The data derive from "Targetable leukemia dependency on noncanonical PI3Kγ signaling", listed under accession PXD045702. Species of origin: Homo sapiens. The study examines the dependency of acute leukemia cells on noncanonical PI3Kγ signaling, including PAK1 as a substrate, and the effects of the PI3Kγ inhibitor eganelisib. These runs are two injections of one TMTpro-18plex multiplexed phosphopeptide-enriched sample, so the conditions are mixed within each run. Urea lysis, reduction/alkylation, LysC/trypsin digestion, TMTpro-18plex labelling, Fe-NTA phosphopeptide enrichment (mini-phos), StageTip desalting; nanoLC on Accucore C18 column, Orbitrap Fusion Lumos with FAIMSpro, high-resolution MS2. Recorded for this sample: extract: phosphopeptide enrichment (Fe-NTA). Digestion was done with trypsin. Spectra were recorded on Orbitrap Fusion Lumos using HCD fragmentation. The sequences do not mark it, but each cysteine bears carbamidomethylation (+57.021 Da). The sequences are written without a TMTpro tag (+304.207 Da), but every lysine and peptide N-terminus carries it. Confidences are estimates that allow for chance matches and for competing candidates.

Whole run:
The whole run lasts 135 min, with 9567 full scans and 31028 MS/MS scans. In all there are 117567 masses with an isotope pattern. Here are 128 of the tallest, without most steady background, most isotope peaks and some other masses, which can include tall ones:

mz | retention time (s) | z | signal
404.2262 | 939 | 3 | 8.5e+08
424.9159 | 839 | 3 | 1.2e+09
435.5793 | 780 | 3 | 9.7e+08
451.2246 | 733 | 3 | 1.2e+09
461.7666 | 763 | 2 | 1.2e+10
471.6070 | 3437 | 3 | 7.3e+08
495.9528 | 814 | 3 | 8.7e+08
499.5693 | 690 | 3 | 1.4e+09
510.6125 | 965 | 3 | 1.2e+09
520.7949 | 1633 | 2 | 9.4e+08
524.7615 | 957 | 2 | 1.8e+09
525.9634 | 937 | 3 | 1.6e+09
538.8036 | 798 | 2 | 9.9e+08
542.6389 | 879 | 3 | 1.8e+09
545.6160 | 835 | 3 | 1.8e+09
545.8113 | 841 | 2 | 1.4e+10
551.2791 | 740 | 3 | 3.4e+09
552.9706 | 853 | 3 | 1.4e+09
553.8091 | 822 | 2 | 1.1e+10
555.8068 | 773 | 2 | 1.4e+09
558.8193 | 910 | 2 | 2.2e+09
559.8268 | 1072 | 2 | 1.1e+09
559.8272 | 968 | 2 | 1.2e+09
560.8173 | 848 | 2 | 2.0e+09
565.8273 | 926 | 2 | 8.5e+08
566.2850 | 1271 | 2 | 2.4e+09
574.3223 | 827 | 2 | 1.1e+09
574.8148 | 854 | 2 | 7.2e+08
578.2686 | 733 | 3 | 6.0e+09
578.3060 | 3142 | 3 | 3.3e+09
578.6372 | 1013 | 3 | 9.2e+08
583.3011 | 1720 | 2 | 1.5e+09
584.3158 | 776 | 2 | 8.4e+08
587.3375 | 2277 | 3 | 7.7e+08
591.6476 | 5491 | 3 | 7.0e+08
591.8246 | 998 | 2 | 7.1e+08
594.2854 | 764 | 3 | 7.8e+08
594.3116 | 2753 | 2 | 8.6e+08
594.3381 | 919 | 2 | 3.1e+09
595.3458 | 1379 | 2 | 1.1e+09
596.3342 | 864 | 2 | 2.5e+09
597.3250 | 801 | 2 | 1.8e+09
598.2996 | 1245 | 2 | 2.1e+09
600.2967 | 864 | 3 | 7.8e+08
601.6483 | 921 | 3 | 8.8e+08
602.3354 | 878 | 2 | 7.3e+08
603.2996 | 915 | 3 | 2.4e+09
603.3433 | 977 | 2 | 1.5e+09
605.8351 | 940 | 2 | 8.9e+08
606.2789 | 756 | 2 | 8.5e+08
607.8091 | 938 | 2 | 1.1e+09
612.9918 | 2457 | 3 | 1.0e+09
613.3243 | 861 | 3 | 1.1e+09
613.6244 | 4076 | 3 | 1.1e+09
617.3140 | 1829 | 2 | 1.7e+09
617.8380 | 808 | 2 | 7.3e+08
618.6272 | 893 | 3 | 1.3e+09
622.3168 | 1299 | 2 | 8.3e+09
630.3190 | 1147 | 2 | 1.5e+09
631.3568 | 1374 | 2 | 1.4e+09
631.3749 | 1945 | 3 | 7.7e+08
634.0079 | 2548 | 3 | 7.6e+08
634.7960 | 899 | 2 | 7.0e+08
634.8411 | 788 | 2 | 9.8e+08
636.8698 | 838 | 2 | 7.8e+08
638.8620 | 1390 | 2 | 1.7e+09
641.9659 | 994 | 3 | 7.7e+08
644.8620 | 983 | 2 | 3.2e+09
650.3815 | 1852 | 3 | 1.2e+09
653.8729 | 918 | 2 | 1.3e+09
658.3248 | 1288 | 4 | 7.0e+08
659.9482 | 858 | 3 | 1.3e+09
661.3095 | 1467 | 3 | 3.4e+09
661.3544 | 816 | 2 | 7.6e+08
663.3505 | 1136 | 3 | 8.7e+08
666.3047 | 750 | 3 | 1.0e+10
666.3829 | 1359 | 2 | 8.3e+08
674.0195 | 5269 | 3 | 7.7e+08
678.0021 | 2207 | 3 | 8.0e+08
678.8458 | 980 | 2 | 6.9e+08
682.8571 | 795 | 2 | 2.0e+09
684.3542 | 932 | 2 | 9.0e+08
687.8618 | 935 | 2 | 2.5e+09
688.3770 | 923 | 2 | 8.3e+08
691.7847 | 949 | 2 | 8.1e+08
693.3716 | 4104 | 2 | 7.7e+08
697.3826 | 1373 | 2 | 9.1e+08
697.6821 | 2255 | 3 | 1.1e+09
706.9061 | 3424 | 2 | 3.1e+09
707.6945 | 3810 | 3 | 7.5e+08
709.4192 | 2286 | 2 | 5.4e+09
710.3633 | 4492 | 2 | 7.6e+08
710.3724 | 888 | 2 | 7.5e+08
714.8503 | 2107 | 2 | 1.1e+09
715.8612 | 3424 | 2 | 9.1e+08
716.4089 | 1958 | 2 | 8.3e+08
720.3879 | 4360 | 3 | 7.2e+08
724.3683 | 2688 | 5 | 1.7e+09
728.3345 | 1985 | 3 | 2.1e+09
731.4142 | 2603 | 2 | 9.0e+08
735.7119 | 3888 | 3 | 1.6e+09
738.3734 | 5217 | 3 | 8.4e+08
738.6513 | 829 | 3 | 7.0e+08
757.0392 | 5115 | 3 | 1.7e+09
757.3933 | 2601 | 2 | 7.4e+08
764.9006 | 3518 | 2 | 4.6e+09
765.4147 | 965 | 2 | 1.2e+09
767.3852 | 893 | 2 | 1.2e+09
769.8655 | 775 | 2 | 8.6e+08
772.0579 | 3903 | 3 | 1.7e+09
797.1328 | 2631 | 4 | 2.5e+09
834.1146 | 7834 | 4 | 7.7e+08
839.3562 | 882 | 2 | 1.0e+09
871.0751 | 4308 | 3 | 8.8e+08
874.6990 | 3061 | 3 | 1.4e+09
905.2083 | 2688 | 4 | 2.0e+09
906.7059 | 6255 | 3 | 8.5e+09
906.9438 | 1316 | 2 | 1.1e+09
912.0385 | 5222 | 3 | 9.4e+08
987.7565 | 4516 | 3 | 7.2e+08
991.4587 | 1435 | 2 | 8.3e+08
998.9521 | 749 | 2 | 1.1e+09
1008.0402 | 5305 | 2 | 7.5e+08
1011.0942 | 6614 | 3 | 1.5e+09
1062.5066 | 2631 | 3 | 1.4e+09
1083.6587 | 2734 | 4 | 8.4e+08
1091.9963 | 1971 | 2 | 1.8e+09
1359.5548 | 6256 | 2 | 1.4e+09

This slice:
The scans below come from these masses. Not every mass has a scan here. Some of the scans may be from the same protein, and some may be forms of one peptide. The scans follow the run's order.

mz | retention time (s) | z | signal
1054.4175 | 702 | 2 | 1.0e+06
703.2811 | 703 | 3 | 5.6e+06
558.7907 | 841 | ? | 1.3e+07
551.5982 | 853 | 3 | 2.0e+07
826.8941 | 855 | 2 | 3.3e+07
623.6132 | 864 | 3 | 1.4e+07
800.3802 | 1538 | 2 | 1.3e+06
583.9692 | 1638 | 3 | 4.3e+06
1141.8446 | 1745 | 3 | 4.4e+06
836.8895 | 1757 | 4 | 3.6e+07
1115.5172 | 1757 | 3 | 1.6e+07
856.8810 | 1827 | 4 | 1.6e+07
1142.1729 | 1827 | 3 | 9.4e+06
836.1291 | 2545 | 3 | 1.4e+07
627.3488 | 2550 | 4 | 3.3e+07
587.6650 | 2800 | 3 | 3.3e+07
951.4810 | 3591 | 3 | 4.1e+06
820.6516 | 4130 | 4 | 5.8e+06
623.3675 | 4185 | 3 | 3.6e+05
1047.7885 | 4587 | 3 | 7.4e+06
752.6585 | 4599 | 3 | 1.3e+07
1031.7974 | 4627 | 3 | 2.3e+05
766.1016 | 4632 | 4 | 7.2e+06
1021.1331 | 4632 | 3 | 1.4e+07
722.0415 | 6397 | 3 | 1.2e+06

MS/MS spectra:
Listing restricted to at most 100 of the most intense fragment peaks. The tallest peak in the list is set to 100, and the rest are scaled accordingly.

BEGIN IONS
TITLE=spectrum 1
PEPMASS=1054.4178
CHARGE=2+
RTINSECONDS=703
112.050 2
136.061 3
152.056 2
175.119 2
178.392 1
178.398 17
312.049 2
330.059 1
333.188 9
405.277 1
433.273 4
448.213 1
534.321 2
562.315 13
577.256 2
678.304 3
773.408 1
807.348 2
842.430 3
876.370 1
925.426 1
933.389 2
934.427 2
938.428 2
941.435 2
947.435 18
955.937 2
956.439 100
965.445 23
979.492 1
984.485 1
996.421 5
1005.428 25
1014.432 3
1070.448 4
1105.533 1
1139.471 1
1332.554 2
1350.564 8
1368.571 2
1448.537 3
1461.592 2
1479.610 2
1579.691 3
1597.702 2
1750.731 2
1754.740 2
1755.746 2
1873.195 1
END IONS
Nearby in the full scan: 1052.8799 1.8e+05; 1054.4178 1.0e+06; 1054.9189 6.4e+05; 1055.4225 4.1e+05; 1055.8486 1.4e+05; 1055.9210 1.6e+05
Matched peaks:
m/z 175.119: y1 +R
m/z 333.188: y3 +TG
m/z 448.213: y4 +D
m/z 577.256: y5 +E
m/z 678.304: y6 +T
m/z 807.348: y7 +E
m/z 433.273: b1 +Q
m/z 562.315: b2 +E
m/z 773.408: b5 +PGG
m/z 876.370: y8-H3PO4
m/z 933.389: y9-H3PO4
m/z 1070.448: y10-H3PO4
m/z 1448.537: y14-H3PO4
m/z 842.430: b6-H3PO4
m/z 979.492: b7-H3PO4
m/z 1332.554: b10-H3PO4
m/z 405.277: a1
m/z 534.321: a2
m/z 1005.428: precursor-H3PO4++
Ranked matches:
- QEPGGS(ph)HGS(ph)ETEDTGR | 99%
From: G patch domain-containing protein 8 (GPATCH8, Q9UKJ3)

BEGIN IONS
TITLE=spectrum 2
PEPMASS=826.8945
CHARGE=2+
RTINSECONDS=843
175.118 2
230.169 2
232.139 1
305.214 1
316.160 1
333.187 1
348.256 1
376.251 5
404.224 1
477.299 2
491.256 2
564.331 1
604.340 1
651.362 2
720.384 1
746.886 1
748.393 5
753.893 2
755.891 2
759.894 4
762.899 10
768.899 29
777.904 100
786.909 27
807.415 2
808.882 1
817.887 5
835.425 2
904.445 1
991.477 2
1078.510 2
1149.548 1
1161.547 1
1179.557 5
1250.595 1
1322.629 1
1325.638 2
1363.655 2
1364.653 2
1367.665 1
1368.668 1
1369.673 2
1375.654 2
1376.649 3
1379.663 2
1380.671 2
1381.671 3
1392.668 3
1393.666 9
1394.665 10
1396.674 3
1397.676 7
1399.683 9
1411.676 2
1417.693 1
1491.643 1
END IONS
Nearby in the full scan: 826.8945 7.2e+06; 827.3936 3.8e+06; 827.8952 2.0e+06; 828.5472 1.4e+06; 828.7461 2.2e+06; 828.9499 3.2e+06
Matched peaks:
m/z 175.118: y1 +R
m/z 232.139: y2 +G
m/z 333.187: y3 +T
m/z 404.224: y4 +A
m/z 491.256: y5 +S
m/z 604.340: y6 +L
m/z 748.393: y8 +GS
m/z 835.425: y9 +S
m/z 376.251: b1 +A
m/z 477.299: b2 +T
m/z 564.331: b3 +S
m/z 651.362: b4 +S
m/z 316.160: y3-NH3
m/z 904.445: y10-H3PO4
m/z 991.477: y11-H3PO4
m/z 1078.510: y12-H3PO4
m/z 1179.557: y13-H3PO4
m/z 720.384: b5-H3PO4
m/z 807.415: b6-H3PO4
m/z 348.256: a1
m/z 777.904: precursor-H3PO4++
m/z 817.887: precursor-H2O++
m/z 305.214: tag ion
Ranked matches:
- ATSSS(ph)SGSLSATGR | 95%
From: Lamin-B2 (LMNB2, Q03252)

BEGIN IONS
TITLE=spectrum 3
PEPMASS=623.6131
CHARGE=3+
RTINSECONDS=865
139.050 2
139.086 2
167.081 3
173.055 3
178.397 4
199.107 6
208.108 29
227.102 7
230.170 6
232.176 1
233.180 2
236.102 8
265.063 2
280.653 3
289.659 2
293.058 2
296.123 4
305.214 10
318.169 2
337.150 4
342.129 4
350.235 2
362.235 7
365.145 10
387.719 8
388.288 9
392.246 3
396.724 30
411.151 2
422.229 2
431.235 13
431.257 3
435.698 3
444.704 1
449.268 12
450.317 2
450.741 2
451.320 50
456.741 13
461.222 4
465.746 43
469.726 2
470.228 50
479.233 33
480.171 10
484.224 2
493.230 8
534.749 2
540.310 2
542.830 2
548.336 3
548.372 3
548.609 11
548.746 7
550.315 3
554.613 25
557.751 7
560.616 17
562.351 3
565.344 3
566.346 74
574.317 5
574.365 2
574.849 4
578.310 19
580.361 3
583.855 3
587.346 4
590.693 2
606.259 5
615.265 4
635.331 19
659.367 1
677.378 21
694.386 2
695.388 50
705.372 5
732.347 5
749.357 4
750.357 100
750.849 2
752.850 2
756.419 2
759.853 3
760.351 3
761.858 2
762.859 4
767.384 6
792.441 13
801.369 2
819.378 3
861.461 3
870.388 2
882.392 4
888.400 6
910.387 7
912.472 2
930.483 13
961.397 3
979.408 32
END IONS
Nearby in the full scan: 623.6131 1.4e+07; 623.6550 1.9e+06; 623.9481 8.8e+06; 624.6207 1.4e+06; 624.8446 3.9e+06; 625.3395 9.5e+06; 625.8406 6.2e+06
Matched peaks:
m/z 451.320: y1 +K
m/z 566.346: y2 +D
m/z 695.388: y3 +E
m/z 792.441: y4 +P
m/z 396.724: y4++
m/z 362.235: b1 +G
m/z 449.268: b2 +S
m/z 578.310: b3 +E
m/z 635.331: b4 +G
m/z 750.357: b5 +D
m/z 910.387: b6 +C
m/z 548.336: y2-H2O
m/z 677.378: y3-H2O
m/z 387.719: y4-H2O++
m/z 861.461: y5-H3PO4
m/z 431.235: y5-H3PO4++
m/z 431.257: b2-H2O
m/z 732.347: b5-H2O
m/z 979.408: b7-H3PO4
m/z 550.315: a3
m/z 882.392: a6
m/z 173.055: internal-GD
m/z 199.107: internal-PE-CO
m/z 227.102: internal-PE
m/z 342.129: internal-PED
m/z 305.214: tag ion
Ranked matches:
- GSEGDCS(ph)PEDK | 99%
From: G patch domain-containing protein 8 (GPATCH8, Q9UKJ3)

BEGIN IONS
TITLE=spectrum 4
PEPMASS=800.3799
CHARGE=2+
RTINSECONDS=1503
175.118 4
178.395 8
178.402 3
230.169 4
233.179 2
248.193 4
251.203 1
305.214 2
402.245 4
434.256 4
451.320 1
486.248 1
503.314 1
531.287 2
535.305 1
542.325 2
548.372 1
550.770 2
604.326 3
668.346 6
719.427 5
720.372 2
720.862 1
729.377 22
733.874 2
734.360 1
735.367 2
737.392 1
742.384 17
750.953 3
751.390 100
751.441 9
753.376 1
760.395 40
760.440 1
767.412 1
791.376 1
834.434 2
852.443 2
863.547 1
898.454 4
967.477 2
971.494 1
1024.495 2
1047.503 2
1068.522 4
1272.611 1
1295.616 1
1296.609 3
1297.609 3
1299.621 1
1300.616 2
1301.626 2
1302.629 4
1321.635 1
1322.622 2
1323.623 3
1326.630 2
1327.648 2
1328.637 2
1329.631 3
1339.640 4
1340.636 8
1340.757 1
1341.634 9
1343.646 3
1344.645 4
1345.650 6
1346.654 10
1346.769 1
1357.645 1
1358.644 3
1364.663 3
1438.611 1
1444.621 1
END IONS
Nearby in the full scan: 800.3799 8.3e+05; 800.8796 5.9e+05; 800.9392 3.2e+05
Matched peaks:
m/z 175.118: y1 +R
m/z 402.245: y3 +LN
m/z 531.287: y4 +E
m/z 668.346: y5 +H
m/z 767.412: y6 +V
m/z 898.454: y7 +M
m/z 434.256: b1 +E
m/z 535.305: b2 +T
m/z 967.477: y8-H3PO4
m/z 1068.522: y9-H3PO4
m/z 604.326: b3-H3PO4
m/z 735.367: b4-H3PO4
m/z 834.434: b5-H3PO4
m/z 971.494: b6-H3PO4
m/z 486.248: b6-H3PO4++
m/z 550.770: b7-H3PO4++
m/z 1327.648: b9-H3PO4
m/z 751.390: precursor-H3PO4++
m/z 791.376: precursor-H2O++
m/z 305.214: tag ion
Ranked matches:
- ETS(ph)MVHELNR | 98%
From: Protein transport protein Sec61 subunit alpha isoform 1 (SEC61A1, P61619)

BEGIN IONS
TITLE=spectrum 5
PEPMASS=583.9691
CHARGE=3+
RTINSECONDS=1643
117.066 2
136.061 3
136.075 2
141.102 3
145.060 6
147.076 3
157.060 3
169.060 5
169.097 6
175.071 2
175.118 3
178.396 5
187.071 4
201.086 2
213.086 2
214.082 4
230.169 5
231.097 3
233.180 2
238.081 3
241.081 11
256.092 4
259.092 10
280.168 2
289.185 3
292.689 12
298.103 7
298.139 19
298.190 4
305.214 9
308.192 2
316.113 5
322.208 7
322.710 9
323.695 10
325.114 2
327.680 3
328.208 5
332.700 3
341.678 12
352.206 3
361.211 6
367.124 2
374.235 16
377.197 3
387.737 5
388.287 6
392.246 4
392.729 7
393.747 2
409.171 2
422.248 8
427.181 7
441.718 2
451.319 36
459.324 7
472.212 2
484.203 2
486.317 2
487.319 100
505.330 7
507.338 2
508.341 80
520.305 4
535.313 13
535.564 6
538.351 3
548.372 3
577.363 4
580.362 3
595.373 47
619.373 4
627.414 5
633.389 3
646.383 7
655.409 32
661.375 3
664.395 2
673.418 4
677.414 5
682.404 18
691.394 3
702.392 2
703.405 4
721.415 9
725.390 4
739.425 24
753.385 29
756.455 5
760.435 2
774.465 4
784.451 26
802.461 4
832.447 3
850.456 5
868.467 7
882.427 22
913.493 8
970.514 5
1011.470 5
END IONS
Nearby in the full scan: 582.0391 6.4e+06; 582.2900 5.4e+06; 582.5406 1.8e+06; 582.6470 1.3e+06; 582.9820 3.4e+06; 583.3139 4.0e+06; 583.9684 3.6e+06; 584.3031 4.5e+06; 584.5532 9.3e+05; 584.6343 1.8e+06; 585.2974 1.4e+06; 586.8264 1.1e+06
Matched peaks:
m/z 451.319: y1 +K
m/z 508.341: y2 +G
m/z 595.373: y3 +S
m/z 298.190: y3++
m/z 682.404: y4 +S
m/z 739.425: y5 +G
m/z 868.467: y6 +E
m/z 472.212: b1 +S(ph)
m/z 753.385: b4 +LPA
m/z 882.427: b5 +E
m/z 1011.470: b6 +E
m/z 577.363: y3-H2O
m/z 289.185: y3-H2O++
m/z 664.395: y4-H2O
m/z 332.700: y4-H2O++
m/z 721.415: y5-H2O
m/z 361.211: y5-H2O++
m/z 850.456: y6-H2O
m/z 487.319: b2-H3PO4
m/z 655.409: b4-H3PO4
m/z 784.451: b5-H3PO4
m/z 913.493: b6-H3PO4
m/z 970.514: b7-H3PO4
m/z 725.390: a4
m/z 117.066: internal-GS-CO
m/z 141.102: internal-PA-CO
m/z 145.060: internal-GS
m/z 147.076: internal-SS-CO
m/z 157.060: internal-SS-H2O
m/z 169.060: internal-EG-H2O
m/z 169.097: internal-PA
m/z 175.071: internal-SS
m/z 187.071: internal-EG
m/z 201.086: internal-AE
m/z 231.097: internal-EE-CO
m/z 241.081: internal-EE-H2O
m/z 259.092: internal-EE
m/z 298.103: internal-EEG-H2O
m/z 298.139: internal-PAE
m/z 316.113: internal-EEG
m/z 427.181: internal-PAEE
m/z 484.203: internal-PAEEG
m/z 305.214: tag ion
Ranked matches:
- S(ph)LPAEEGSSGK | 99%
From: G patch domain-containing protein 8 (GPATCH8, Q9UKJ3)

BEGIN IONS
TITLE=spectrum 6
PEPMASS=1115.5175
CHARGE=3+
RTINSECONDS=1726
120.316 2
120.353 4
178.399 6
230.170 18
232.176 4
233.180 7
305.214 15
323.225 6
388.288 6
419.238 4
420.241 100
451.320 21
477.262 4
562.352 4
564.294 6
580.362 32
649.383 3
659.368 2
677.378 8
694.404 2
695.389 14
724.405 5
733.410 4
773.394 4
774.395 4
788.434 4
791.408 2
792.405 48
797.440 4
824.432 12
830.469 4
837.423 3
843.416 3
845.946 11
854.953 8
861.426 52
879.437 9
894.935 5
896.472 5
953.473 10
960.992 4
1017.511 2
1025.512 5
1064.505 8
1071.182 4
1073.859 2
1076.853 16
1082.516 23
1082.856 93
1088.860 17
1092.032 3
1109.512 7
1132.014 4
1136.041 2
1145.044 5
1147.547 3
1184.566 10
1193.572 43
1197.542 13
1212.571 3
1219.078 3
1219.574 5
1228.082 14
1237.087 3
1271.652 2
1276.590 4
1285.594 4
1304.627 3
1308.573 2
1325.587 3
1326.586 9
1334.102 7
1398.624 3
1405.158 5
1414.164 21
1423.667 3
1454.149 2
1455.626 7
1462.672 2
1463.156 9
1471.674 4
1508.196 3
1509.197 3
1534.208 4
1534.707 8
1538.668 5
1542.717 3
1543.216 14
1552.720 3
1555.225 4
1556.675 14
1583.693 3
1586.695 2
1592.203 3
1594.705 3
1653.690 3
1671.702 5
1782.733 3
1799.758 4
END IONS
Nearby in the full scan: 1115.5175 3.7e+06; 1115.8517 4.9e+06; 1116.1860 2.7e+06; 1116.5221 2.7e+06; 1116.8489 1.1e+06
Matched peaks:
m/z 451.320: y1 +K
m/z 580.362: y2 +E
m/z 695.389: y3 +D
m/z 824.432: y4 +E
m/z 953.473: y5 +E
m/z 1082.516: y6 +E
m/z 1197.542: y7 +D
m/z 1326.586: y8 +E
m/z 1455.626: y9 +E
m/z 1556.675: y10 +T
m/z 1671.702: y11 +D
m/z 1799.758: y12 +Q
m/z 1145.044: y14++ +GK
m/z 1193.572: y15++ +P
m/z 1237.087: y16++ +S
m/z 1463.156: y20++
m/z 420.241: b1 +N(deam)
m/z 477.262: b2 +G
m/z 773.394: b9++
m/z 837.423: b10++ +Q
m/z 894.935: b11++ +D
m/z 1132.014: b15++
m/z 1325.587: b18++ +EEE
m/z 562.352: y2-H2O
m/z 677.378: y3-H2O
m/z 1064.505: y6-H2O
m/z 1308.573: y8-H2O
m/z 1538.668: y10-H2O
m/z 1653.690: y11-H2O
m/z 1782.733: y12-NH3
m/z 1136.041: y14-H2O++
m/z 1184.566: y15-H2O++
m/z 1228.082: y16-H2O++
m/z 1285.594: y17-H2O++
m/z 1414.164: y20-H3PO4++
m/z 1454.149: y20-H2O++
m/z 659.368: b4-H3PO4
m/z 774.395: b5-H3PO4
m/z 861.426: b6-H3PO4
m/z 724.405: b9-H3PO4++
m/z 788.434: b10-H3PO4++
m/z 845.946: b11-H3PO4++
m/z 896.472: b12-H3PO4++
m/z 960.992: b13-H3PO4++
m/z 1025.512: b14-H3PO4++
m/z 1147.547: b16-H3PO4++
m/z 1276.590: b18-H3PO4++
m/z 1334.102: b19-H3PO4++
m/z 1398.624: b20-H3PO4++
m/z 1082.856: precursor-H3PO4+++
m/z 1109.512: precursor-H2O+++
m/z 830.469: internal-PGKQD
m/z 305.214: tag ion
Ranked matches:
- N(deam)GS(ph)LDSPGKQDTEEDEEEDEK | 90%
From: Nuclear migration protein nudC (NUDC, Q9Y266)

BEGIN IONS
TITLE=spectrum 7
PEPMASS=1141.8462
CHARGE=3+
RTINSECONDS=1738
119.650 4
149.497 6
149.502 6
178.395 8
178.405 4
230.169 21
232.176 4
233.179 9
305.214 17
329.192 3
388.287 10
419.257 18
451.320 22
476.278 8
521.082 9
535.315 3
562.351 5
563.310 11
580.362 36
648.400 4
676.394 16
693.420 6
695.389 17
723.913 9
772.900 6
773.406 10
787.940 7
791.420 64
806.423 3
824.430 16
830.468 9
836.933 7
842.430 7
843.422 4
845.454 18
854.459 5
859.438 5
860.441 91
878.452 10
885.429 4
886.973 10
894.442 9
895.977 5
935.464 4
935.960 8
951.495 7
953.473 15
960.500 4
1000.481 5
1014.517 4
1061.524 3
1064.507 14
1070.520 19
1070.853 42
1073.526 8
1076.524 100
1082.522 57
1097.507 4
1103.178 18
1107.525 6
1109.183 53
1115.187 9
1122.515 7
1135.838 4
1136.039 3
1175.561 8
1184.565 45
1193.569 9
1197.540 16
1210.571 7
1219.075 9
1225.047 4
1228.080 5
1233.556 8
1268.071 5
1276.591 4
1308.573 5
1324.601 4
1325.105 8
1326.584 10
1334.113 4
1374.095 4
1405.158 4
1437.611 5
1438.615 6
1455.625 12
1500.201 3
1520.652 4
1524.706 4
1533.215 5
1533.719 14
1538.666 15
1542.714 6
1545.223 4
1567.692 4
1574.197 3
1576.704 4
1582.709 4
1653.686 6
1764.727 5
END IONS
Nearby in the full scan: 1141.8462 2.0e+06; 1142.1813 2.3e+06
Relative to scan 6, this peptide measures about 78.99 Da heavier. The peaks in common include scan 6's y2, y3, y4, y5, y6, y7, y8 and y9.
Matched peaks:
m/z 451.320: y1 +K
m/z 580.362: y2 +E
m/z 695.389: y3 +D
m/z 824.430: y4 +E
m/z 953.473: y5 +E
m/z 1082.522: y6 +E
m/z 1197.540: y7 +D
m/z 1326.584: y8 +E
m/z 1455.625: y9 +E
m/z 1233.556: y15++
m/z 419.257: b1 +N
m/z 476.278: b2 +G
m/z 563.310: b3 +S
m/z 676.394: b4 +L
m/z 791.420: b5 +D
m/z 772.900: b9++
m/z 836.933: b10++ +Q
m/z 894.442: b11++ +D
m/z 562.351: y2-H2O
m/z 806.423: y4-H2O
m/z 935.464: y5-H2O
m/z 1064.507: y6-H2O
m/z 1308.573: y8-H2O
m/z 1437.611: y9-H2O
m/z 1538.666: y10-H3PO4
m/z 1653.686: y11-H3PO4
m/z 1107.525: y13-H3PO4++
m/z 1136.039: y14-H3PO4++
m/z 1184.565: y15-H3PO4++
m/z 1225.047: y15-NH3++
m/z 1268.071: y16-H3PO4++
m/z 773.406: b5-H2O
m/z 860.441: b6-H3PO4
m/z 1014.517: b8-H3PO4
m/z 723.913: b9-H3PO4++
m/z 787.940: b10-H3PO4++
m/z 845.454: b11-H3PO4++
m/z 935.960: b12-H3PO4++
m/z 1000.481: b13-H3PO4++
m/z 1122.515: b15-H3PO4++
m/z 535.315: a3
m/z 648.400: a4
m/z 1109.183: precursor-H3PO4+++
m/z 1135.838: precursor-H2O+++
m/z 830.468: internal-PGKQD
m/z 305.214: tag ion
m/z 1438.615: y9-H2O isotope
Ranked matches:
- NGSLDS(ph)PGKQDT(ph)EEDEEEDEK | 99%
From: Nuclear migration protein nudC (NUDC, Q9Y266)

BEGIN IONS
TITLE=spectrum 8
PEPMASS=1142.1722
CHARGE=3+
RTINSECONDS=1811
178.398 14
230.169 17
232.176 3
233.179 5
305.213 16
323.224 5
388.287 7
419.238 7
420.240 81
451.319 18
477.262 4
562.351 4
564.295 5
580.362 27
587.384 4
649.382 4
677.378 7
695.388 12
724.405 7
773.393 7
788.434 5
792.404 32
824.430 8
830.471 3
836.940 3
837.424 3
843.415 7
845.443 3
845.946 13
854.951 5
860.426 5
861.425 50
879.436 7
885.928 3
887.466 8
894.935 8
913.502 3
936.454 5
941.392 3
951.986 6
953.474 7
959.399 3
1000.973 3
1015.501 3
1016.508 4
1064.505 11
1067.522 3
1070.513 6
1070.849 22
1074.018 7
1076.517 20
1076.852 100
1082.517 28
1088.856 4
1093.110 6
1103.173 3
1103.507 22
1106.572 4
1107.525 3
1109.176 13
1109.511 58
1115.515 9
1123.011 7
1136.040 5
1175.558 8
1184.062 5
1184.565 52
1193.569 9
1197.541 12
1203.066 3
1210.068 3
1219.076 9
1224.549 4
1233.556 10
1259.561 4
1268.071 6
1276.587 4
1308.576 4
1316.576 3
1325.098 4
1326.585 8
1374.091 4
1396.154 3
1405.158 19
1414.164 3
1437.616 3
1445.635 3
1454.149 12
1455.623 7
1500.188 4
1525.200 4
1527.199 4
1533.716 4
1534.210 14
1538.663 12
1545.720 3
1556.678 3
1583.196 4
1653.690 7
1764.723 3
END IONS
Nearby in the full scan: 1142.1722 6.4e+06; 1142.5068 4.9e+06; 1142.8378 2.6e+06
Compared with scan 6, this peptide measures about 79.96 Da heavier. Shared peaks include scan 6's y2, y3, y4, y5, y6, y7, y8 and y9. Moved by the same mass, divided by the ion's charge: scan 6's y15++ to 1233.556.
Matched peaks:
m/z 451.319: y1 +K
m/z 580.362: y2 +E
m/z 695.388: y3 +D
m/z 824.430: y4 +E
m/z 953.474: y5 +E
m/z 1082.517: y6 +E
m/z 1197.541: y7 +D
m/z 1326.585: y8 +E
m/z 1455.623: y9 +E
m/z 1233.556: y15++
m/z 420.240: b1 +N(deam)
m/z 477.262: b2 +G
m/z 959.399: b6
m/z 773.393: b9++ +PGK
m/z 837.424: b10++ +Q
m/z 894.935: b11++ +D
m/z 562.351: y2-H2O
m/z 677.378: y3-H2O
m/z 936.454: y5-NH3
m/z 1064.505: y6-H2O
m/z 1308.576: y8-H2O
m/z 1437.616: y9-H2O
m/z 1538.663: y10-H3PO4
m/z 1653.690: y11-H3PO4
m/z 1107.525: y13-H3PO4++
m/z 1136.040: y14-H3PO4++
m/z 1184.565: y15-H3PO4++
m/z 1224.549: y15-H2O++
m/z 1268.071: y16-H2O++
m/z 1454.149: y20-H3PO4++
m/z 861.425: b6-H3PO4
m/z 941.392: b6-H2O
m/z 1015.501: b8-H3PO4
m/z 724.405: b9-H3PO4++
m/z 788.434: b10-H3PO4++
m/z 845.946: b11-H3PO4++
m/z 885.928: b11-H2O++
m/z 1000.973: b13-H3PO4++
m/z 1123.011: b15-H3PO4++
m/z 1316.576: b18-H3PO4++
m/z 1374.091: b19-H3PO4++
m/z 1109.511: precursor-H3PO4+++
m/z 587.384: internal-PGK
m/z 830.471: internal-PGKQD
m/z 305.213: tag ion
Ranked matches:
- N(deam)GS(ph)LDSPGKQDT(ph)EEDEEEDEK | 90%
From: Nuclear migration protein nudC (NUDC, Q9Y266)

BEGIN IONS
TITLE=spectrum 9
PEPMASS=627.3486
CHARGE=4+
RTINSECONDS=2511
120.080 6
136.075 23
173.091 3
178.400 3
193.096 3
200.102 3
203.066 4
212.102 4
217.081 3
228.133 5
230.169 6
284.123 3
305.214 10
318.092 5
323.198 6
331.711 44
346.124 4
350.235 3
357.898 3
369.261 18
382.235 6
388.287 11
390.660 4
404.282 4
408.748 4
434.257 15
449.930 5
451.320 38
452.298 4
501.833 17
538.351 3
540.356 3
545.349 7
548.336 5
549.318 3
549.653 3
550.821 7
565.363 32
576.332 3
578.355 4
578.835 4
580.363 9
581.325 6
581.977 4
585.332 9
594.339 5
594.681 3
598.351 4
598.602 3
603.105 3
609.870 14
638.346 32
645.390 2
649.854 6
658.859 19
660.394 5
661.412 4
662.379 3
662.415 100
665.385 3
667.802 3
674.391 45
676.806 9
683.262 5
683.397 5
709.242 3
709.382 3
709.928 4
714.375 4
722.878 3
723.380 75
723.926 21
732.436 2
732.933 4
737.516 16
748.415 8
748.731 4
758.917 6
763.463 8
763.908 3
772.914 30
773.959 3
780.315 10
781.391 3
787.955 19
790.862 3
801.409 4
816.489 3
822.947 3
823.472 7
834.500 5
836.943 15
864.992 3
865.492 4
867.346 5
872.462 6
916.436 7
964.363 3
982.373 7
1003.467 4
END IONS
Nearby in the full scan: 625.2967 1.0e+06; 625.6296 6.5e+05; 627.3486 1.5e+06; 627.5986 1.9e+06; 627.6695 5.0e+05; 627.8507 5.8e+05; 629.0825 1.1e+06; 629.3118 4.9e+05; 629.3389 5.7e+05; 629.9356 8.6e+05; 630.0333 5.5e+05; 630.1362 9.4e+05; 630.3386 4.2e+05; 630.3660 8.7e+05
Matched peaks:
m/z 451.320: y1 +K
m/z 565.363: y2 +N
m/z 662.415: y3 +P
m/z 331.711: y3++
m/z 763.463: y4 +T
m/z 382.235: y4++
m/z 834.500: y5 +A
m/z 737.516: b1 +K
m/z 369.261: b1++
m/z 550.821: b4++ +PS(ph)V
m/z 594.339: b5++ +S
m/z 658.859: b6++ +E
m/z 723.380: b7++ +E
m/z 772.914: b8++ +V
m/z 836.943: b9++ +Q
m/z 872.462: b10++ +A
m/z 548.336: y2-NH3
m/z 645.390: y3-NH3
m/z 323.198: y3-NH3++
m/z 816.489: y5-H2O
m/z 408.748: y5-H2O++
m/z 452.298: b3-H3PO4++
m/z 501.833: b4-H3PO4++
m/z 545.349: b5-H3PO4++
m/z 585.332: b5-H2O++
m/z 609.870: b6-H3PO4++
m/z 649.854: b6-H2O++
m/z 674.391: b7-H3PO4++
m/z 714.375: b7-H2O++
m/z 723.926: b8-H3PO4++
m/z 763.908: b8-H2O++
m/z 787.955: b9-H3PO4++
m/z 823.472: b10-H3PO4++
m/z 173.091: internal-AT
m/z 200.102: internal-QA
m/z 212.102: internal-PN
m/z 217.081: internal-SE
m/z 228.133: internal-VQ
m/z 346.124: internal-SEE
m/z 709.242: internal-PS(ph)VSEE
m/z 305.214: tag ion
Ranked matches:
- KPS(ph)VSEEVQATPNK | 99%
From: G patch domain-containing protein 8 (GPATCH8, Q9UKJ3)

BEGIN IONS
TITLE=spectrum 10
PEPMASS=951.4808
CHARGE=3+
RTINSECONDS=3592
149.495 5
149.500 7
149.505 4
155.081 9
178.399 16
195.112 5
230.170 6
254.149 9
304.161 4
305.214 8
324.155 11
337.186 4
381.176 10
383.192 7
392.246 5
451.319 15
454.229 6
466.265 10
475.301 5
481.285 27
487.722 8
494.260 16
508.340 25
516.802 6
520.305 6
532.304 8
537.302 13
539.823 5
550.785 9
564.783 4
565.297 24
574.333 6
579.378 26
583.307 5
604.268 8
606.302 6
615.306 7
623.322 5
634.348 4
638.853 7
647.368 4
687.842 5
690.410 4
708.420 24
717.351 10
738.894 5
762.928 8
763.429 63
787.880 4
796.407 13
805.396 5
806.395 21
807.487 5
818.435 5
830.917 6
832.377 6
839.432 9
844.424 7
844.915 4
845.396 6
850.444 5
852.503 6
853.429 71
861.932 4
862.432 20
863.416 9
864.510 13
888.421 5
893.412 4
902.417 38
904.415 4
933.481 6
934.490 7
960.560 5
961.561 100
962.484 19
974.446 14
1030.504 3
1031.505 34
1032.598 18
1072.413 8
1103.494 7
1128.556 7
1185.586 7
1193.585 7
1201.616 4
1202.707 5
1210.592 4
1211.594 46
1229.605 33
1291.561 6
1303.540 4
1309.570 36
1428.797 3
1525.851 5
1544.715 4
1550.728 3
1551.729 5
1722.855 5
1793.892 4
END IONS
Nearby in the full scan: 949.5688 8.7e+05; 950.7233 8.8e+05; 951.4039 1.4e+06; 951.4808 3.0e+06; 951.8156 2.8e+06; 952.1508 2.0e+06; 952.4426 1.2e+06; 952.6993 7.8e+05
Matched peaks:
m/z 451.319: y1 +K
m/z 508.340: y2 +G
m/z 579.378: y3 +A
m/z 708.420: y4 +E
m/z 807.487: y5 +V
m/z 864.510: y6 +G
m/z 961.561: y7 +P
m/z 481.285: y7++
m/z 1032.598: y8 +A
m/z 516.802: y8++
m/z 1202.707: y10 +GL
m/z 1428.797: y12 +PE
m/z 1525.851: y13 +P
m/z 763.429: y13++
m/z 392.246: b1 +S
m/z 520.305: b2 +Q
m/z 634.348: b4 +GG
m/z 806.395: b6 +GD
m/z 863.416: b7 +G
m/z 962.484: b8 +V
m/z 690.410: y4-H2O
m/z 1031.505: b9-H3PO4
m/z 1128.556: b10-H3PO4
m/z 1229.605: b11-H3PO4
m/z 1309.570: b11-H2O
m/z 1722.855: b16-H3PO4
m/z 1793.892: b17-H3PO4
m/z 934.490: a8
m/z 155.081: internal-PG
m/z 195.112: internal-PP
m/z 254.149: internal-PGV
m/z 324.155: internal-PPE
m/z 381.176: internal-PPEG
m/z 383.192: internal-PGVE
m/z 454.229: internal-PGVEA
m/z 494.260: internal-PPEGL
m/z 565.297: internal-PPEGLA
m/z 305.214: tag ion
Ranked matches:
- SQGGGDGVS(ph)PTPPEGLAPGVEAGK | 99%
From: Active breakpoint cluster region-related protein (ABR, Q12979)

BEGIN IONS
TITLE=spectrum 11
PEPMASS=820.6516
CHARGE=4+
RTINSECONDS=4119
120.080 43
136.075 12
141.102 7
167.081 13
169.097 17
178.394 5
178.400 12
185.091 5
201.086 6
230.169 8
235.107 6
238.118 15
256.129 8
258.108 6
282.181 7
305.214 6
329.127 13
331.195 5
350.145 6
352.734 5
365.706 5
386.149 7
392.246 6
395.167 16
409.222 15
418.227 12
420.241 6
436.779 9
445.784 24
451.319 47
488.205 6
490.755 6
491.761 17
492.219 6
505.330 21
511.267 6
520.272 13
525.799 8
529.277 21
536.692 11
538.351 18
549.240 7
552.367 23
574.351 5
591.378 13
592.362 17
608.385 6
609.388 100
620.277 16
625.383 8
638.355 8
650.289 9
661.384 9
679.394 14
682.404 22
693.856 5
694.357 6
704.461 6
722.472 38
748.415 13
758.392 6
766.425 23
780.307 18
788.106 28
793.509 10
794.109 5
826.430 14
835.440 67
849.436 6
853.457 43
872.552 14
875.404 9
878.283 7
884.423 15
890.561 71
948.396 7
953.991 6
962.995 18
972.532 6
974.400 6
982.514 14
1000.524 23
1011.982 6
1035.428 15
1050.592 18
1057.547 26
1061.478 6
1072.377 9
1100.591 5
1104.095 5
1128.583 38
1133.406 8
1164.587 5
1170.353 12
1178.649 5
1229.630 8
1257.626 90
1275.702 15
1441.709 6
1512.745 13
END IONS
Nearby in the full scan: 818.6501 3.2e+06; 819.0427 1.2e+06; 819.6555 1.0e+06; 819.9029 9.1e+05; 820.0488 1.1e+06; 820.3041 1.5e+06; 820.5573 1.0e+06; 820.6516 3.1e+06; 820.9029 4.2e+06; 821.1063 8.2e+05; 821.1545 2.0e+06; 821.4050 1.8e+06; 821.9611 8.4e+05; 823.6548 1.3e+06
Matched peaks:
m/z 451.319: y1 +K
m/z 552.367: y2 +T
m/z 609.388: y3 +G
m/z 722.472: y4 +L
m/z 793.509: y5 +A
m/z 890.561: y6 +P
m/z 445.784: y6++
m/z 1050.592: y7 +C
m/z 525.799: y7++
m/z 1178.649: y9 +GA
m/z 1275.702: y10 +P
m/z 638.355: y10++
m/z 884.423: y16++
m/z 1011.982: y19++ +PSA
m/z 392.246: b1 +S
m/z 505.330: b2 +I
m/z 592.362: b3 +S
m/z 679.394: b4 +S
m/z 766.425: b5 +S
m/z 853.457: b6 +S
m/z 1000.524: b7 +F
m/z 1057.547: b8 +G
m/z 1128.583: b9 +A
m/z 1257.626: b10 +E
m/z 1441.709: b12 +PS
m/z 1512.745: b13 +A
m/z 591.378: y3-H2O
m/z 704.461: y4-H2O
m/z 352.734: y4-H2O++
m/z 872.552: y6-H2O
m/z 436.779: y6-H2O++
m/z 758.392: y14-H3PO4++
m/z 962.995: y19-H3PO4++
m/z 574.351: b3-H2O
m/z 661.384: b4-H2O
m/z 748.415: b5-H2O
m/z 835.440: b6-H2O
m/z 982.514: b7-H2O
m/z 972.532: a7
m/z 1100.591: a9
m/z 1229.630: a10
m/z 141.102: internal-AP-CO
m/z 167.081: internal-PS-H2O
m/z 169.097: internal-AP
m/z 185.091: internal-PS
m/z 201.086: internal-AE
m/z 235.107: internal-SF
m/z 238.118: internal-PSA-H2O
m/z 256.129: internal-PSA
m/z 258.108: internal-GAE
m/z 282.181: internal-PAL
m/z 329.127: internal-ACP
m/z 386.149: internal-PGAC
m/z 120.080: immonium F
m/z 305.214: tag ion
Ranked matches:
- SISSSSFGAEPSAPGGGGS(ph)PGACPALGTK | 99%
From: Reticulon-3 (RTN3, O95197)

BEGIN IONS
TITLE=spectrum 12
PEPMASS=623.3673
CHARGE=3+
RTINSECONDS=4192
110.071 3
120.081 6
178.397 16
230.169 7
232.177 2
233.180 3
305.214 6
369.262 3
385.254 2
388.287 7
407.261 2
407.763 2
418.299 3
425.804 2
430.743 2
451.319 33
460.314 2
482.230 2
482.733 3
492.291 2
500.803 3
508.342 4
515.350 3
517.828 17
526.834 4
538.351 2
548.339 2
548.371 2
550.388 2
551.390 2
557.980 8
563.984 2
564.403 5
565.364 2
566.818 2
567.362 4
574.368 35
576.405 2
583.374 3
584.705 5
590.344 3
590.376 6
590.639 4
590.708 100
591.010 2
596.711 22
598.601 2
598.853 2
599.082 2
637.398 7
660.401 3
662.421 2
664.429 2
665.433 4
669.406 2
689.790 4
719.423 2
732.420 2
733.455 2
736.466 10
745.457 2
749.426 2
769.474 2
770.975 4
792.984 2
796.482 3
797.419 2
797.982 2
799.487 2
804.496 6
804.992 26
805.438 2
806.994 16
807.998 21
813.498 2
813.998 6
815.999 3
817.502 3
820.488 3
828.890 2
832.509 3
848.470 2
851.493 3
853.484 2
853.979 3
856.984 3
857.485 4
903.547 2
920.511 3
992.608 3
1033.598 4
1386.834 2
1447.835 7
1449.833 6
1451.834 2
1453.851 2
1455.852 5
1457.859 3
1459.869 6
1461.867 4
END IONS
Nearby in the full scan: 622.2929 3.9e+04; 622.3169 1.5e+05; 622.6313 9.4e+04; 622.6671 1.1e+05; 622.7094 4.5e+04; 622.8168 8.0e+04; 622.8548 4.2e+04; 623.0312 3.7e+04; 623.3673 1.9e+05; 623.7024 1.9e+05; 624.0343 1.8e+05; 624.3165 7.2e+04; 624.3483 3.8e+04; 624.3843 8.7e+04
Matched peaks:
m/z 451.319: y1 +K
m/z 637.398: y2 +W
m/z 736.466: y3 +V
m/z 851.493: y4 +D
m/z 369.262: b1++ +K
m/z 425.804: b2++ +L
m/z 566.818: b4++ +S(ph)D
m/z 920.511: y5-H3PO4
m/z 1033.598: y6-H3PO4
m/z 460.314: b3-H3PO4++
m/z 517.828: b4-H3PO4++
m/z 567.362: b5-H3PO4++
m/z 660.401: b6-H3PO4++
m/z 590.708: precursor-H3PO4+++
m/z 305.214: tag ion
Ranked matches:
- KLS(ph)DVWK | 95%
From: Mixed lineage kinase domain-like protein (MLKL, Q8NB16)

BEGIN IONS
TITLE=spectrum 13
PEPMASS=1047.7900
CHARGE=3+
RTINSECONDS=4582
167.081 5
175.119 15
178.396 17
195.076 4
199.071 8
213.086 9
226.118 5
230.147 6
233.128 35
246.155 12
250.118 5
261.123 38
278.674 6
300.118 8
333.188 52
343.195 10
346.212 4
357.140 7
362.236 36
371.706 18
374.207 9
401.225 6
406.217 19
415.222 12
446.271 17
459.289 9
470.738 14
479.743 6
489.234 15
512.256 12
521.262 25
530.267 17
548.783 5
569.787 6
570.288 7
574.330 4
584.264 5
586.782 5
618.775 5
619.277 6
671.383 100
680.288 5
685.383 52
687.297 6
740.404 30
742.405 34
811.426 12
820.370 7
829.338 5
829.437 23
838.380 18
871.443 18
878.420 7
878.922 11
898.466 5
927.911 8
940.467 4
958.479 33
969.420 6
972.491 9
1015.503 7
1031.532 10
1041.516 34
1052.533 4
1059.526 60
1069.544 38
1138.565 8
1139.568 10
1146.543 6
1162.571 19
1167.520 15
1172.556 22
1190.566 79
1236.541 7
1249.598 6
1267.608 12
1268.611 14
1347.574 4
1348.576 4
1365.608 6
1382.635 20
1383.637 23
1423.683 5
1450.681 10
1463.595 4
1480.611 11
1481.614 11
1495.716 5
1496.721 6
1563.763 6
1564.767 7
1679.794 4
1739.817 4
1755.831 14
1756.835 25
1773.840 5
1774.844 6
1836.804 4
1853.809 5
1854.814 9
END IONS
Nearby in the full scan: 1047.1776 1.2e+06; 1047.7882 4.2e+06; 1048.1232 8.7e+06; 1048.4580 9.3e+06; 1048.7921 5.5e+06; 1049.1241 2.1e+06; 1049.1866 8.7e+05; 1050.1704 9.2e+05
Matched peaks:
m/z 175.119: y1 +R
m/z 246.155: y2 +A
m/z 333.188: y3 +S
m/z 446.271: y4 +L
m/z 574.330: y5 +Q
m/z 671.383: y6 +P
m/z 838.380: y7 +S(ph)
m/z 969.420: y8 +M
m/z 1167.520: y10 +PT
m/z 584.264: y10++
m/z 362.236: b1 +G
m/z 459.289: b2 +P
m/z 685.383: b4 +PE
m/z 742.405: b5 +G
m/z 829.437: b6 +S
m/z 958.479: b7 +E
m/z 1059.526: b8 +T
m/z 1190.566: b9 +M
m/z 1450.681: b11 +PY
m/z 1563.763: b12 +I
m/z 740.404: y7-H3PO4
m/z 820.370: y7-H2O
m/z 871.443: y8-H3PO4
m/z 972.491: y9-H3PO4
m/z 1069.544: y10-H3PO4
m/z 1236.541: y11-H3PO4
m/z 618.775: y11-H3PO4++
m/z 1480.611: y13-H3PO4
m/z 1853.809: y16-H3PO4
m/z 811.426: b6-H2O
m/z 940.467: b7-H2O
m/z 1041.516: b8-H2O
m/z 1172.556: b9-H2O
m/z 1031.532: a8
m/z 1162.571: a9
m/z 226.118: internal-PQ
m/z 233.128: internal-PY-CO
m/z 261.123: internal-PY
m/z 374.207: internal-PYI
m/z 489.234: internal-PYID
m/z 619.277: y11-H3PO4++ isotope
m/z 1481.614: y13-H3PO4 isotope
m/z 1564.767: b12 isotope
m/z 1854.814: y16-H3PO4 isotope
Ranked matches:
- GPPEGSETMPYIDES(ph)PTMS(ph)PQLSAR | 99%
From: Active breakpoint cluster region-related protein (ABR, Q12979)

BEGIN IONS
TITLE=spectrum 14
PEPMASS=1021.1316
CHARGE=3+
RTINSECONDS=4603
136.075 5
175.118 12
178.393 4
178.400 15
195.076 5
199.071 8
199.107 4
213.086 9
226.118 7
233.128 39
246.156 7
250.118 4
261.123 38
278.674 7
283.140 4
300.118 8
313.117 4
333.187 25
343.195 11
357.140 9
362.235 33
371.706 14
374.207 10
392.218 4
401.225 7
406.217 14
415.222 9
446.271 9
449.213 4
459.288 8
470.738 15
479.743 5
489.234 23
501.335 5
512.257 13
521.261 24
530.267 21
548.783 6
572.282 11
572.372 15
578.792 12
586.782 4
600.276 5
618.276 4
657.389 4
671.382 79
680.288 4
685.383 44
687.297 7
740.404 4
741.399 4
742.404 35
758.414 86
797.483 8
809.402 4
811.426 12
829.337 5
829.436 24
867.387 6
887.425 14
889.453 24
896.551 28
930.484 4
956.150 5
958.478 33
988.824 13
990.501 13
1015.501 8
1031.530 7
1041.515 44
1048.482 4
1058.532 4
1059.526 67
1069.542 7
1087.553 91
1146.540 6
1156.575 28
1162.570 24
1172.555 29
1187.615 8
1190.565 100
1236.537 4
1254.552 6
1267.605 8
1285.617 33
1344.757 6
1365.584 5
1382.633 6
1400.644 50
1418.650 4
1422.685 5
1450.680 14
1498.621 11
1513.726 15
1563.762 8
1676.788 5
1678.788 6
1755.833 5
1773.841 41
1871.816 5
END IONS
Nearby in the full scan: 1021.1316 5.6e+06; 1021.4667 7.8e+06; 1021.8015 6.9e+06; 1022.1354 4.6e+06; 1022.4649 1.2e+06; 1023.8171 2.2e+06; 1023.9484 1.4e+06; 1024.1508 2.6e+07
Relative to scan 13, this peptide measures about 79.98 Da lighter. Shared peaks include that scan's b9, b11, b12, y1, y2, y3, y4 and y6. Shifted by that mass: scan 13's y7 to 758.414, y8 to 889.453, y10 to 1087.553.
Matched peaks:
m/z 175.118: y1 +R
m/z 246.156: y2 +A
m/z 333.187: y3 +S
m/z 446.271: y4 +L
m/z 671.382: y6 +PQ
m/z 758.414: y7 +S
m/z 889.453: y8 +M
m/z 990.501: y9 +T
m/z 1087.553: y10 +P
m/z 1254.552: y11 +S(ph)
m/z 1498.621: y13 +DE
m/z 1871.816: y16 +PYI
m/z 362.235: b1 +G
m/z 459.288: b2 +P
m/z 685.383: b4 +PE
m/z 742.404: b5 +G
m/z 829.436: b6 +S
m/z 958.478: b7 +E
m/z 1059.526: b8 +T
m/z 1190.565: b9 +M
m/z 1450.680: b11 +PY
m/z 1563.762: b12 +I
m/z 1678.788: b13 +D
m/z 740.404: y7-H2O
m/z 1069.542: y10-H2O
m/z 1156.575: y11-H3PO4
m/z 1236.537: y11-H2O
m/z 578.792: y11-H3PO4++
m/z 1285.617: y12-H3PO4
m/z 1365.584: y12-H2O
m/z 1400.644: y13-H3PO4
m/z 1513.726: y14-H3PO4
m/z 1676.788: y15-H3PO4
m/z 1773.841: y16-H3PO4
m/z 887.425: y16-H3PO4++
m/z 811.426: b6-H2O
m/z 1041.515: b8-H2O
m/z 1172.555: b9-H2O
m/z 657.389: a4
m/z 930.484: a7
m/z 1031.530: a8
m/z 1162.570: a9
m/z 1422.685: a11
m/z 199.107: internal-PT
m/z 226.118: internal-PQ
m/z 233.128: internal-PY-CO
m/z 261.123: internal-PY
m/z 374.207: internal-PYI
m/z 489.234: internal-PYID
m/z 618.276: internal-PYIDE
m/z 136.075: immonium Y
Ranked matches:
- GPPEGSETMPYIDES(ph)PTMSPQLSAR | 99%
From: Active breakpoint cluster region-related protein (ABR, Q12979)

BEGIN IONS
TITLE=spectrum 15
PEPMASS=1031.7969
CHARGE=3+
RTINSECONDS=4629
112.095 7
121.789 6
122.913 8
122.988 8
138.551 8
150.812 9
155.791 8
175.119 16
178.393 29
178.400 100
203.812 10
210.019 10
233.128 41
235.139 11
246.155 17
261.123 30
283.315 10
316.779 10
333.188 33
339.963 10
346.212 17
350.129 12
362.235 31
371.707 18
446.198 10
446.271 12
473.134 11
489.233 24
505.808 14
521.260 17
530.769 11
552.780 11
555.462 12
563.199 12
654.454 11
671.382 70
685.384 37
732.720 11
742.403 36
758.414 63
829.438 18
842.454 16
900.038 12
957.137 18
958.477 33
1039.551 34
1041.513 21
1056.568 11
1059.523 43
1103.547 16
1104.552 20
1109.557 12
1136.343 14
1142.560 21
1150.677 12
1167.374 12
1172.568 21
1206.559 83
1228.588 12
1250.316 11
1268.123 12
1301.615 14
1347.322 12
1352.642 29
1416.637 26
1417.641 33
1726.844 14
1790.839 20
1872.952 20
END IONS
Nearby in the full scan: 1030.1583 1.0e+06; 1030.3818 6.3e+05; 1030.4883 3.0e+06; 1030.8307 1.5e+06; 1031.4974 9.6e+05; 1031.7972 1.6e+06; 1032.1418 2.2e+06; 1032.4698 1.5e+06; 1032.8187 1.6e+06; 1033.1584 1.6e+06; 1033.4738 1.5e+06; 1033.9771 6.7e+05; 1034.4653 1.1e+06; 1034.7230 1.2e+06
Against scan 14, the neutral mass is about 32.00 Da heavier. The peaks in common include scan 14's b7, b8, y1, y2, y3, y4, y6 and y7.
Matched peaks:
m/z 175.119: y1 +R
m/z 246.155: y2 +A
m/z 333.188: y3 +S
m/z 446.271: y4 +L
m/z 671.382: y6 +PQ
m/z 758.414: y7 +S
m/z 1103.547: y10 +PTM(ox)
m/z 362.235: b1 +G
m/z 685.384: b4 +PPE
m/z 742.403: b5 +G
m/z 829.438: b6 +S
m/z 958.477: b7 +E
m/z 1059.523: b8 +T
m/z 1206.559: b9 +M(ox)
m/z 1039.551: y10-CH4SO
m/z 1172.568: y11-H3PO4
m/z 1301.615: y12-H3PO4
m/z 1416.637: y13-H3PO4
m/z 1041.513: b8-H2O
m/z 1142.560: b9-CH4SO
m/z 233.128: internal-PY-CO
m/z 261.123: internal-PY
m/z 489.233: internal-PYID
m/z 1104.552: y10 isotope
m/z 1417.641: y13-H3PO4 isotope
Ranked matches:
- GPPEGSETM(ox)PYIDES(ph)PTM(ox)SPQLSAR | 99%
From: Active breakpoint cluster region-related protein (ABR, Q12979)

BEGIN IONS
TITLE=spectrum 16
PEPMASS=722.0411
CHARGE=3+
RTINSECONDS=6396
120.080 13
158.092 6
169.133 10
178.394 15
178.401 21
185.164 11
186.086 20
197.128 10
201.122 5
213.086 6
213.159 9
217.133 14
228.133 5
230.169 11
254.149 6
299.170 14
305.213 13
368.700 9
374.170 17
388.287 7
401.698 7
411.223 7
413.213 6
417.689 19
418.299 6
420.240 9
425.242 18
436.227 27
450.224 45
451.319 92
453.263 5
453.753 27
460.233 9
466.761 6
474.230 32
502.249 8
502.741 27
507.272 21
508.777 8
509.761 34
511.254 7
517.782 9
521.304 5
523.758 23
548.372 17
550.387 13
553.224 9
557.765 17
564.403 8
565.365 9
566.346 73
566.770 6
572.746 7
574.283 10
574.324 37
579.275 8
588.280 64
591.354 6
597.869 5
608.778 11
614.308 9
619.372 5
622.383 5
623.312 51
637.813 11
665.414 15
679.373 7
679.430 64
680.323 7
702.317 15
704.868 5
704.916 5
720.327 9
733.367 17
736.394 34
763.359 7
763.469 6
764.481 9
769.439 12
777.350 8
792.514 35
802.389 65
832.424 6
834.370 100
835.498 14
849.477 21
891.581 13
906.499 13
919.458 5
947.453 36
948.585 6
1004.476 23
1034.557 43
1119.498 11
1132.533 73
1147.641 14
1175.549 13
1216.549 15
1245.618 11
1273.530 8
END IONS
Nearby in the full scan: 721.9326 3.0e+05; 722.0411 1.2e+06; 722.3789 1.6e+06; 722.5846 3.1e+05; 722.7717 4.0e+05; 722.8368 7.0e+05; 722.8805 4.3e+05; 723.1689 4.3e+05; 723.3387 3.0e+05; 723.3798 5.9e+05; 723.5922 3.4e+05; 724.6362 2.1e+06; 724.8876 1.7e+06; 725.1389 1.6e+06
Matched peaks:
m/z 451.319: y1 +K
m/z 566.346: y2 +D
m/z 679.430: y3 +I
m/z 792.514: y4 +I
m/z 891.581: y5 +V
m/z 420.240: b1 +D
m/z 507.272: b2 +S
m/z 733.367: b4 +PE
m/z 1273.530: b8
m/z 802.389: b5-H3PO4
m/z 1175.549: b8-H3PO4
m/z 374.170: internal-PFE
m/z 120.080: immonium F
m/z 305.213: tag ion
Ranked matches:
- DSPES(ph)PFEVIIDK | 99%
From: Reticulon-3 (RTN3, O95197)

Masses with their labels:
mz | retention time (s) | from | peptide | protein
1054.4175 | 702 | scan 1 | QEPGGS(ph)HGS(ph)ETEDTGR | GPATCH8
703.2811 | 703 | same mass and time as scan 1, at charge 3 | QEPGGS(ph)HGS(ph)ETEDTGR | GPATCH8
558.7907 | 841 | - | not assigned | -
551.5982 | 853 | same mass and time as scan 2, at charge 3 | ATSSS(ph)SGSLSATGR | LMNB2
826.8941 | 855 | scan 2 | ATSSS(ph)SGSLSATGR | LMNB2
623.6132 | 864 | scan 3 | GSEGDCS(ph)PEDK | GPATCH8
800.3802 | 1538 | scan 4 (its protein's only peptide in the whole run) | ETS(ph)MVHELNR | SEC61A1 (rests on one peptide)
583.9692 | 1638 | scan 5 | S(ph)LPAEEGSSGK | GPATCH8
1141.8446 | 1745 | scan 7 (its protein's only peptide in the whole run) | NGSLDS(ph)PGKQDT(ph)EEDEEEDEK | NUDC (rests on one peptide)
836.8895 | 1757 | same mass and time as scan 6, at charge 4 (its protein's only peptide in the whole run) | N(deam)GS(ph)LDSPGKQDTEEDEEEDEK | NUDC (rests on one peptide)
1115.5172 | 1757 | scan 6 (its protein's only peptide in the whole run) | N(deam)GS(ph)LDSPGKQDTEEDEEEDEK | NUDC (rests on one peptide)
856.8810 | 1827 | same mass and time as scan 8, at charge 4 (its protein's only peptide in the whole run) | N(deam)GS(ph)LDSPGKQDT(ph)EEDEEEDEK | NUDC (rests on one peptide)
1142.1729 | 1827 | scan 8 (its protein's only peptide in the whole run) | N(deam)GS(ph)LDSPGKQDT(ph)EEDEEEDEK | NUDC (rests on one peptide)
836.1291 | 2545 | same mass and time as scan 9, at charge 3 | KPS(ph)VSEEVQATPNK | GPATCH8
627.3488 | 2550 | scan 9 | KPS(ph)VSEEVQATPNK | GPATCH8
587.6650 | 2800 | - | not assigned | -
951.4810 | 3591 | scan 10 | SQGGGDGVS(ph)PTPPEGLAPGVEAGK | ABR
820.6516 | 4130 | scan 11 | SISSSSFGAEPSAPGGGGS(ph)PGACPALGTK | RTN3
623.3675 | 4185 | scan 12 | KLS(ph)DVWK | MLKL
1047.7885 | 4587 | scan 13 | GPPEGSETMPYIDES(ph)PTMS(ph)PQLSAR | ABR
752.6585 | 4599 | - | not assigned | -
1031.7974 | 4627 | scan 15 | GPPEGSETM(ox)PYIDES(ph)PTM(ox)SPQLSAR | ABR
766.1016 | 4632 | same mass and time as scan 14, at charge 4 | GPPEGSETMPYIDES(ph)PTMSPQLSAR | ABR
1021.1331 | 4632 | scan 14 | GPPEGSETMPYIDES(ph)PTMSPQLSAR | ABR
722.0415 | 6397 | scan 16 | DSPES(ph)PFEVIIDK | RTN3

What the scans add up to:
- Scans 1, 3, 5 and 9: 4 peptides of G patch domain-containing protein 8 (GPATCH8, Q9UKJ3). These scans cover residues 645-660, 758-768, 1075-1085 and 1105-1118 of its 1502 residues.
- Scans 10, 13, 14 and 15: 2 peptides of Active breakpoint cluster region-related protein (ABR, Q12979). These scans cover residues 39-87 of its 859 residues.
- Scans 11 and 16: 2 peptides of Reticulon-3 (RTN3, O95197). These scans cover residues 12-40 and 242-254 of its 1032 residues.